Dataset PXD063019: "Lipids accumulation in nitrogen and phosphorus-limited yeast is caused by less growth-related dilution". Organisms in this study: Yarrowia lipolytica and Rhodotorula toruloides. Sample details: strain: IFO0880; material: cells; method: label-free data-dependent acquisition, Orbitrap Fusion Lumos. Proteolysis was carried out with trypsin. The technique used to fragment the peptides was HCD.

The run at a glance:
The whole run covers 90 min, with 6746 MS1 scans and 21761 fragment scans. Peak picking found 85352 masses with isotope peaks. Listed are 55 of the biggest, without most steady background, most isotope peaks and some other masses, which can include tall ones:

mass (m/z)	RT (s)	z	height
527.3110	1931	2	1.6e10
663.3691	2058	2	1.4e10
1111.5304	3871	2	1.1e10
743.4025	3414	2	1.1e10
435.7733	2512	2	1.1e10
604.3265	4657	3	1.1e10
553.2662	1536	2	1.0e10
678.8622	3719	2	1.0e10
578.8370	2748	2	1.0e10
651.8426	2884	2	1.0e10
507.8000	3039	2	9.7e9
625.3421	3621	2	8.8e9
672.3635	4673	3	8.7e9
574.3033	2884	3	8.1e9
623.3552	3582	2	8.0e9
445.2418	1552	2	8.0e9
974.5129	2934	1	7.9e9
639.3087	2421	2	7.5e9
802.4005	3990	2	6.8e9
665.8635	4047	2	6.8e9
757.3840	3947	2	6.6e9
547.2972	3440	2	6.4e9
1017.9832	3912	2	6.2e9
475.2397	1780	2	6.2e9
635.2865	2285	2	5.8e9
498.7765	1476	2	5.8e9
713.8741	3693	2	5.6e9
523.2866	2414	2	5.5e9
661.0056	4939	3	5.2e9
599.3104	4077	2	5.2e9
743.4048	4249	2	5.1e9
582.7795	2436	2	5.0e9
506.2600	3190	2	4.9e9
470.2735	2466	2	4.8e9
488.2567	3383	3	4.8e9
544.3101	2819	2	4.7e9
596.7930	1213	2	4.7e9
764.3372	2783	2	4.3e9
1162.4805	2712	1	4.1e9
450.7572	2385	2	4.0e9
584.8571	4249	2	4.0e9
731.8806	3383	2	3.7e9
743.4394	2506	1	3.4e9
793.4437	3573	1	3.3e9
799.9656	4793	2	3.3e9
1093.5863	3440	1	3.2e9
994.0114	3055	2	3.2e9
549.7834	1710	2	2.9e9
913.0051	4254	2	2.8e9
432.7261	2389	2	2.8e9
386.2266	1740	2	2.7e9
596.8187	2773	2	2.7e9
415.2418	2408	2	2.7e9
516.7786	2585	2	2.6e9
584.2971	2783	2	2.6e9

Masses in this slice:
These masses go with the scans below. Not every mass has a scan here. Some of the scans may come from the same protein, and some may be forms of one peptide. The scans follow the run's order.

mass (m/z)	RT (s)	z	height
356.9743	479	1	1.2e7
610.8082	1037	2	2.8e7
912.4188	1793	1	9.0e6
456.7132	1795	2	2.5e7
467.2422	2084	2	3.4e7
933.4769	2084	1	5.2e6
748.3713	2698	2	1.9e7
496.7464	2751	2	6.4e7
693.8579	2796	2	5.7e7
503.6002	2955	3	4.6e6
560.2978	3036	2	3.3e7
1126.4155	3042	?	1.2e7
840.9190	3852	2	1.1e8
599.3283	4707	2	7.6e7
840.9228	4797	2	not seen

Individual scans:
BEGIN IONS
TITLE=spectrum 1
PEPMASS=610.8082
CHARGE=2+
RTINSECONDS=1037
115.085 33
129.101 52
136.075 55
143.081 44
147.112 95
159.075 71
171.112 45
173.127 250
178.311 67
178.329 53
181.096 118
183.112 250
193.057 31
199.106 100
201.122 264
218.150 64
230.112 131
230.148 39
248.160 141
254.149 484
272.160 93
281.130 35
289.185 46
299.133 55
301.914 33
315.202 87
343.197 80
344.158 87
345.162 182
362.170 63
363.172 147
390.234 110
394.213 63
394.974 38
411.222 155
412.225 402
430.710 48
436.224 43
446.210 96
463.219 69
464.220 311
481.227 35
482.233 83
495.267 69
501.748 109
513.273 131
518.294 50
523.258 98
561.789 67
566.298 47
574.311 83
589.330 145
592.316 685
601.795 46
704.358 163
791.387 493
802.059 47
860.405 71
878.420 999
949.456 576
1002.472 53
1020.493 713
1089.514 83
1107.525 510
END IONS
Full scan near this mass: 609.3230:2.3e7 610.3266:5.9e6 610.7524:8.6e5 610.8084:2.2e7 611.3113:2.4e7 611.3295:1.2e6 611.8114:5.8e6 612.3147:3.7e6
Peak identities: int(AA-CO) at 115.085, y1-H2O+ at 129.101, int(AA) at 143.081, y1+ at 147.112, int(SA) at 159.075, a2+ at 173.127, b2-H2O+ at 183.112, b2+ at 201.122, y2+ at 218.150, int(QT) at 230.112, b3-H2O+ at 254.149, b3+ at 272.160, y3+ at 289.185, a4+ at 315.202, b4+ at 343.197, y4+ at 390.234, y9-H2O++ at 430.710, y11-H2O++ at 501.748, y5+ at 518.294, y6+ at 589.330, y7+ at 704.358, y8+ at 791.387, y9-H2O+ at 860.405, y9+ at 878.420, y10+ at 949.456, y11+ at 1020.493, y12-H2O+ at 1089.514, y12+ at 1107.525
Best match: ISAASSDAQTAAK (confident, 99%)
Source protein: RHTO0S11e06920g1_1 (RHTO0S_11e06920g, A0A061BDK9)

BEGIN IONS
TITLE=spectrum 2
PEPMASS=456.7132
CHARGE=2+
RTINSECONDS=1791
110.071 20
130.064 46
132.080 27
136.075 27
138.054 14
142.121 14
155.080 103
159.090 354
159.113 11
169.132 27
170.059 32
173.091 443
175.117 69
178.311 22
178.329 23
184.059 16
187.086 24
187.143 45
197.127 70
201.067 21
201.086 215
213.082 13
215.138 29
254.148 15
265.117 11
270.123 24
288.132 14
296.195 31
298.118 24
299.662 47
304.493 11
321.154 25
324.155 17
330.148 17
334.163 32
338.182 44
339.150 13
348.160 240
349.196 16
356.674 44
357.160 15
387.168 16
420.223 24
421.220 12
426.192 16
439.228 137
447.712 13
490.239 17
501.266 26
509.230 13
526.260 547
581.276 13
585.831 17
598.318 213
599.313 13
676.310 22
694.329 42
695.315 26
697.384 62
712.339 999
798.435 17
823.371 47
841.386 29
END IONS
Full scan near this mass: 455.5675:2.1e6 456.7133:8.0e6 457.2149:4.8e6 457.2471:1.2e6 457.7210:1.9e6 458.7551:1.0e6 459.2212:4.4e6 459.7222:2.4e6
Peak identities: Y immonium at 136.075, W immonium at 159.090, a2+ at 173.091, y1+ at 175.117, b2+ at 201.086, int(TY) at 265.117, y2-NH3+ at 321.154, y2+ at 338.182, y5-NH3++ at 348.160, y5++ at 356.674, b3+ at 387.168, y3-H2O+ at 421.220, y3+ at 439.228, p-H2O++ at 447.712, y4-NH3+ at 509.230, y4+ at 526.260, y5-H2O+ at 694.329, y5-NH3+ at 695.315, y5+ at 712.339, y6-H2O+ at 823.371, y6+ at 841.386
Best match: AEWSTYR (confident, 99%)
Source protein: BY PROTMAP: gi|472585579|gb|EMS23130.1| nucleoprotein TPR [Rhodosporidium toruloides NP11] gi|647400737|emb|CDR46462.1| RHTO0S12e04720g1_1 [Rhodosporidium toruloides] (FGENESH: predicted gene_14.70, A0A0K3CLX6)

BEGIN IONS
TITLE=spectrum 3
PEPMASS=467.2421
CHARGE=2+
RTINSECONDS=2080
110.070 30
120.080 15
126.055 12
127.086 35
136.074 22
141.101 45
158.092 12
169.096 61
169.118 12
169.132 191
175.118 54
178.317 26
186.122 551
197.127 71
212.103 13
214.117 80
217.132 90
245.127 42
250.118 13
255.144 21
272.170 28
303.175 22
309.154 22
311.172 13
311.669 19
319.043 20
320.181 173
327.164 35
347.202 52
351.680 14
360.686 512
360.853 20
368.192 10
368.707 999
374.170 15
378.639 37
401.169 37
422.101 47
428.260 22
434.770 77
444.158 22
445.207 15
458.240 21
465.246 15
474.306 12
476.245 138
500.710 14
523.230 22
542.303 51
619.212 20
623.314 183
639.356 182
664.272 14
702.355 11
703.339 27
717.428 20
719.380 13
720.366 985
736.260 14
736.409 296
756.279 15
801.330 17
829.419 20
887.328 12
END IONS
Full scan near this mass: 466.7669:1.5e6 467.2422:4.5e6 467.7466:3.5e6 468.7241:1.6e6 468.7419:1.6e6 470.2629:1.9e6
Peak identities: F immonium at 120.080, y1-NH3+ at 158.092, int(VP-CO) at 169.132, y1+ at 175.118, a2+ at 186.122, int(VP) at 197.127, b2+ at 214.117, int(PF-CO) at 217.132, int(PF) at 245.127, b3+ at 311.172, y3+ at 347.202, y6-H2O++ at 351.680, y6++ at 360.686, int(PFE) at 374.170, int(PFEA) at 445.207, b4+ at 458.240, y4+ at 476.245, y5+ at 623.314, y6-H2O+ at 702.355, y6-NH3+ at 703.339, y6+ at 720.366
Best match: NVPFEATR (confident, 99%)
Source protein: RRM domain-containing protein (AAT19DRAFT_10641, A0A2S9ZZD8)

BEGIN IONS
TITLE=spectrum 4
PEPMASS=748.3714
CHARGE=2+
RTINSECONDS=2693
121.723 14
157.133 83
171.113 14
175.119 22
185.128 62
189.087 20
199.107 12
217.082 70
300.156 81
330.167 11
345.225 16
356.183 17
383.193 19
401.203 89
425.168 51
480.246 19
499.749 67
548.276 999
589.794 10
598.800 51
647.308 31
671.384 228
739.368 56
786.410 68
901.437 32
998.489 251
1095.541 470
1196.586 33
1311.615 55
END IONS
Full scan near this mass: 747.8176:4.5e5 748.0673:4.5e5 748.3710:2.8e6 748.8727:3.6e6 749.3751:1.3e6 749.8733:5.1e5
Peak identities: a2+ at 157.133, int(GI) at 171.113, y1+ at 175.119, b2+ at 185.128, int(DT-CO) at 189.087, int(TP) at 199.107, int(DT) at 217.082, b3+ at 300.156, int(LDT) at 330.167, y3+ at 345.225, b4-H2O+ at 383.193, b4+ at 401.203, int(PPDD) at 425.168, b5-H2O+ at 480.246, y9++ at 499.749, y10++ at 548.276, y11-H2O++ at 589.794, y11++ at 598.800, y12-H2O++ at 647.308, y6+ at 671.384, p-H2O++ at 739.368, y7+ at 786.410, y8+ at 901.437, y9+ at 998.489, y10+ at 1095.541, y11+ at 1196.586, y12+ at 1311.615
Best match: ALDTPPDDPTQGIR (confident, 99%)
Source protein: RRM domain-containing protein (AAT19DRAFT_10641, A0A2S9ZZD8)

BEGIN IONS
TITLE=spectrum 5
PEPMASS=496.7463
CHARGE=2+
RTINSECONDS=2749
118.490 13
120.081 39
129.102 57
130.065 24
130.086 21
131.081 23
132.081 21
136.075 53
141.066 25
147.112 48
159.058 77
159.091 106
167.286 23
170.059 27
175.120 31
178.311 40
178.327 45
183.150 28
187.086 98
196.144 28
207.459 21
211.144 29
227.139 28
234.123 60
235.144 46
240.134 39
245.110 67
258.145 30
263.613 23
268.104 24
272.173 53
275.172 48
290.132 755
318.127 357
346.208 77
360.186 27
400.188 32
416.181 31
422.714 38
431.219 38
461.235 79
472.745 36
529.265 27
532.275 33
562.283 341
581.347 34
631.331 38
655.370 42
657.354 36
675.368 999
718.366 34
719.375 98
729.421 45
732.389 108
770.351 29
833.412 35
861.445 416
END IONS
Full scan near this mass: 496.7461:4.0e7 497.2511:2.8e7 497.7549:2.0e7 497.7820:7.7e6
Peak identities: y1-H2O+ at 129.102, y1-NH3+ at 130.086, y1+ at 147.112, W immonium at 159.091, y2-NH3+ at 258.145, y2+ at 275.172, a2+ at 290.132, b2+ at 318.127, y3+ at 346.208, y7-NH3++ at 422.714, y4+ at 461.235, y5+ at 562.283, y6-H2O+ at 657.354, y6+ at 675.368, y7+ at 861.445
Best match: MWLTDAQK (confident, 99%)
Source protein: Putative GOT1-membrane protein required for ER to Golgi transport (AAT19DRAFT_9310, A0A2T0A1V0)

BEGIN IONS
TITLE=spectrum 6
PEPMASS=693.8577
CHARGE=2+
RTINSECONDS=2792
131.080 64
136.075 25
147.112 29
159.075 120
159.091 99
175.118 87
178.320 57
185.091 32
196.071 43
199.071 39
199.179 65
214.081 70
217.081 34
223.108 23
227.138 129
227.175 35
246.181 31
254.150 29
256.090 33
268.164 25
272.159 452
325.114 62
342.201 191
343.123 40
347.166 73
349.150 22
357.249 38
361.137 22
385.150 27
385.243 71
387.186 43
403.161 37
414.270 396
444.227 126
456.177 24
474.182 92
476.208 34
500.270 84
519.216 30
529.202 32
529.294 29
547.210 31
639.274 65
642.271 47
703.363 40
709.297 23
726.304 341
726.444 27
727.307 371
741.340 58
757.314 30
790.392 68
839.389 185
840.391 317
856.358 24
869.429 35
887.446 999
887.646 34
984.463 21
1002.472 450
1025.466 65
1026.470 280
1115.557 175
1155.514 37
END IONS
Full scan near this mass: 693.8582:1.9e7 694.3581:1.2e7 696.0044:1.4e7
Peak identities: a2+ at 131.080, y1+ at 147.112, b2+ at 159.075, int(PS) at 185.091, int(LL-CO) at 199.179, int(LL) at 227.175, y2+ at 246.181, b3-H2O+ at 254.150, int(PAV) at 268.164, b3+ at 272.159, int(LLD) at 342.201, a4+ at 357.249, b4+ at 385.243, y8-NH3++ at 387.186, y4+ at 414.270, y9++ at 444.227, int(PSSSD) at 474.182, b5+ at 500.270, y5+ at 529.294, y7+ at 703.363, y8+ at 790.392, y9-H2O+ at 869.429, y9+ at 887.446, y10-H2O+ at 984.463, y10+ at 1002.472, y11+ at 1115.557
Best match: SALLDPSSSDPAVK (confident, 99%)
Source protein: RRM domain-containing protein (AAT19DRAFT_10641, A0A2S9ZZD8)

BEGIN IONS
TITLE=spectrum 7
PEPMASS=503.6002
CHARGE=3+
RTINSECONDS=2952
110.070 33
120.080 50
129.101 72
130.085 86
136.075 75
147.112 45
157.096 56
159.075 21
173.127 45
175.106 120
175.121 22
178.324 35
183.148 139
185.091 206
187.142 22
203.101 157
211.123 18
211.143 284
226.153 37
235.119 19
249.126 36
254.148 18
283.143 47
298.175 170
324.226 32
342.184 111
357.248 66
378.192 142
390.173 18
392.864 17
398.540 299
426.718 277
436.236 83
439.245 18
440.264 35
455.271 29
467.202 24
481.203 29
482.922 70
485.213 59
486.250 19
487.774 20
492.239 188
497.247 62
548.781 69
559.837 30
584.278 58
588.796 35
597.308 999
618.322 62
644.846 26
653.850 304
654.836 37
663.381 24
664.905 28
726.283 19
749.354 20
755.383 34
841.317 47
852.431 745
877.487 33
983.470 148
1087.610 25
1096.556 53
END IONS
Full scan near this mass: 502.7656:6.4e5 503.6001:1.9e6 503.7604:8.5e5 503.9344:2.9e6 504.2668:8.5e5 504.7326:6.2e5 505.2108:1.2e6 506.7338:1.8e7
Peak identities: H immonium at 110.070, a2+ at 175.106, y1+ at 175.121, int(LP-CO) at 183.148, b2-H2O+ at 185.091, b2+ at 203.101, int(LP) at 211.143, int(PH) at 235.119, b3-H2O+ at 298.175, int(LPL) at 324.226, int(PLM) at 342.184, y6++ at 378.192, y10+++ at 398.540, y7++ at 426.718, y11+++ at 436.236, int(LPLM) at 455.271, y8++ at 492.239, y9++ at 548.781, y10-NH3++ at 588.796, y10++ at 597.308, y5+ at 618.322, y11-H2O++ at 644.846, y11++ at 653.850, y6+ at 755.383, y7+ at 852.431, y8+ at 983.470, y9+ at 1096.556
Best match: TTLPLMPHNETVR (confident, 99%)
Source protein: Uncharacterized protein (AAT19DRAFT_11195, A0A2S9ZXF5)

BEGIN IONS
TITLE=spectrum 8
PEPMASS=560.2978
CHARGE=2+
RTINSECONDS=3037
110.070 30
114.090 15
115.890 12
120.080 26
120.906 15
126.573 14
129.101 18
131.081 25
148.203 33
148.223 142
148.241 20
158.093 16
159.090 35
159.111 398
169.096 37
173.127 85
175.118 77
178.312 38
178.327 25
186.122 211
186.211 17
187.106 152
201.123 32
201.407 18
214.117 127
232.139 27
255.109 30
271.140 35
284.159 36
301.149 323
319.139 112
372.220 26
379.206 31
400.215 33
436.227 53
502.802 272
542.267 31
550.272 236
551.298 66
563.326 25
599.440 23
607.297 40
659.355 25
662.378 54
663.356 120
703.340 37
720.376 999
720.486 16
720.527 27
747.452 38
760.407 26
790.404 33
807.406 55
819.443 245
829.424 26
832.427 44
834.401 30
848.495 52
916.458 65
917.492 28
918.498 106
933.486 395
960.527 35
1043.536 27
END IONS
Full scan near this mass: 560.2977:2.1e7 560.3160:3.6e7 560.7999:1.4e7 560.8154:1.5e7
Peak identities: F immonium at 120.080, y1-NH3+ at 158.093, a2+ at 159.111, b2-H2O+ at 169.096, y1+ at 175.118, int(VN-CO) at 186.122, b2+ at 187.106, int(VN) at 214.117, y2+ at 232.139, int(NVG) at 271.140, b3+ at 301.149, int(NGF) at 319.139, a4+ at 372.220, y3+ at 379.206, b4+ at 400.215, y4+ at 436.227, y5+ at 550.272, y6+ at 663.356, y7+ at 720.376, y8+ at 819.443, y9-NH3+ at 916.458, y9+ at 933.486
Best match: SVNVGINGFGR (confident, 99%)
Source protein: Glyceraldehyde-3-phosphate dehydrogenase (Rt10032_c15g5469, A0A511KM39)

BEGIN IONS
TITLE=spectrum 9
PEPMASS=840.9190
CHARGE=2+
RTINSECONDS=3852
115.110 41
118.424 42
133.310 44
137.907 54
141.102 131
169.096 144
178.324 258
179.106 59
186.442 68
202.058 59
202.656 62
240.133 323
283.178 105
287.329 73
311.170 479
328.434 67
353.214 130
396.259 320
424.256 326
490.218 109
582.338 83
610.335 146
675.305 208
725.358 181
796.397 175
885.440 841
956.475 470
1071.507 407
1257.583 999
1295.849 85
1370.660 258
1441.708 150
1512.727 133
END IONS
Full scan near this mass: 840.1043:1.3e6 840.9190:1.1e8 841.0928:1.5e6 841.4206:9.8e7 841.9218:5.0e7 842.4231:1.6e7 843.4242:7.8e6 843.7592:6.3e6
Peak identities: a2+ at 141.102, b2+ at 169.096, b3+ at 240.133, a4+ at 283.178, b4+ at 311.170, a5+ at 396.259, b5+ at 424.256, y6+ at 490.218, a6+ at 582.338, b6+ at 610.335, y9+ at 675.305, b7+ at 725.358, b8+ at 796.397, y11+ at 885.440, y12+ at 956.475, y13+ at 1071.507, y14+ at 1257.583, y15+ at 1370.660, y16+ at 1441.708, y17+ at 1512.727
Best match: APAAIWDAPLGAGGGGGDK (confident, 99%)
Source protein: RRM domain-containing protein (AAT19DRAFT_10641, A0A2S9ZZD8)

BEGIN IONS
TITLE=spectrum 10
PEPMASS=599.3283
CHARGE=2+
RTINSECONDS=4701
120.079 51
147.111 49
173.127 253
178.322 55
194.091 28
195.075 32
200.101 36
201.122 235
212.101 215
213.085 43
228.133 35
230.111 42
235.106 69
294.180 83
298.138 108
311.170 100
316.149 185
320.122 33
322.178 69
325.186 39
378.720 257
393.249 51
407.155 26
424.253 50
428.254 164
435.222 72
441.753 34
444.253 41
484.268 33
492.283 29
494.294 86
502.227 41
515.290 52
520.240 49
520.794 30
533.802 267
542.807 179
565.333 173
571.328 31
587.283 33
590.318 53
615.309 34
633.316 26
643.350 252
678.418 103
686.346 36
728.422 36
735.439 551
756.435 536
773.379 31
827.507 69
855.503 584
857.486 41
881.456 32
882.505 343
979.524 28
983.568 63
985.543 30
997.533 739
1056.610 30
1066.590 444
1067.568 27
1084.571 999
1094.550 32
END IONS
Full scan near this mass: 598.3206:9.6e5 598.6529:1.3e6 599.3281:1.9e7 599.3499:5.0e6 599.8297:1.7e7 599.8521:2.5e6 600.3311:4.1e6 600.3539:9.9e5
Peak identities: F immonium at 120.079, y1+ at 147.111, a2+ at 173.127, b2+ at 201.122, y2+ at 294.180, b3-H2O+ at 298.138, b3+ at 316.149, int(DFG) at 320.122, y3+ at 393.249, int(SDFG) at 407.155, y8++ at 441.753, y4+ at 494.294, b5-H2O+ at 502.227, b5+ at 520.240, y5+ at 565.333, p-H2O++ at 590.318, b6-H2O+ at 615.309, b6+ at 633.316, y6+ at 678.418, b7-H2O+ at 686.346, y7+ at 735.439, y8+ at 882.505, y9-H2O+ at 979.524, y9+ at 997.533, y10+ at 1084.571
Best match: ISDFGLATVFK (confident, 99%)
Source protein: RHTO0S11e06920g1_1 (RHTO0S_11e06920g, A0A061BDK9)

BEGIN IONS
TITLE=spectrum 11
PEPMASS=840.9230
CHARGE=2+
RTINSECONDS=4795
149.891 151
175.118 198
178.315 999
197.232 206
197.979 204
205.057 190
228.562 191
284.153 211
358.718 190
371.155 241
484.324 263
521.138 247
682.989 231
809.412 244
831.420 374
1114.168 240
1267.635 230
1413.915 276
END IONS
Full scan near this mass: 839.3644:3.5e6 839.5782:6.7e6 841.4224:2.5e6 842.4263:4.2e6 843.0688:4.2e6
Peak identities: none made
Best match: unknown

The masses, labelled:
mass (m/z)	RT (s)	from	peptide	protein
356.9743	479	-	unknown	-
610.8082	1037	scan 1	ISAASSDAQTAAK	RHTO0S11e06920g1_1 (A0A061BDK9)
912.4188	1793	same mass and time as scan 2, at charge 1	AEWSTYR	BY PROTMAP: gi|472585579|gb|EMS23130.1| nucleoprotein TPR [Rhodosporidium toruloides NP11] gi|647400737|emb|CDR46462.1| RHTO0S12e04720g1_1 [Rhodosporidium toruloides] (A0A0K3CLX6)
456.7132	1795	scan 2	AEWSTYR	BY PROTMAP: gi|472585579|gb|EMS23130.1| nucleoprotein TPR [Rhodosporidium toruloides NP11] gi|647400737|emb|CDR46462.1| RHTO0S12e04720g1_1 [Rhodosporidium toruloides] (A0A0K3CLX6)
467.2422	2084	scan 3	NVPFEATR	RRM domain-containing protein (A0A2S9ZZD8)
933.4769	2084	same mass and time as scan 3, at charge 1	NVPFEATR	RRM domain-containing protein (A0A2S9ZZD8)
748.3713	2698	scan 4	ALDTPPDDPTQGIR	RRM domain-containing protein (A0A2S9ZZD8)
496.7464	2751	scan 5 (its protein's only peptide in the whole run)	MWLTDAQK	Putative GOT1-membrane protein required for ER to Golgi transport (A0A2T0A1V0) (rests on one peptide)
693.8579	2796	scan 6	SALLDPSSSDPAVK	RRM domain-containing protein (A0A2S9ZZD8)
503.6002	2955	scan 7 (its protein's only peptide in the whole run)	TTLPLMPHNETVR	Uncharacterized protein (A0A2S9ZXF5) (rests on one peptide)
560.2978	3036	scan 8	SVNVGINGFGR	Glyceraldehyde-3-phosphate dehydrogenase (A0A511KM39)
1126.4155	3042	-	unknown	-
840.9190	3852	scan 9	APAAIWDAPLGAGGGGGDK	RRM domain-containing protein (A0A2S9ZZD8)
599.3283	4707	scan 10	ISDFGLATVFK	RHTO0S11e06920g1_1 (A0A061BDK9)
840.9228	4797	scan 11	unknown	-

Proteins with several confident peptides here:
- Scans 1 and 10: 2 peptides of RHTO0S11e06920g1_1 (RHTO0S_11e06920g, A0A061BDK9). These scans cover residues 50-62 and 175-185 of its 533 residues.
- Scans 3, 4, 6 and 9: 4 peptides of RRM domain-containing protein (AAT19DRAFT_10641, A0A2S9ZZD8). These scans cover residues 180-193, 441-454, 559-577 and 721-728 of its 822 residues.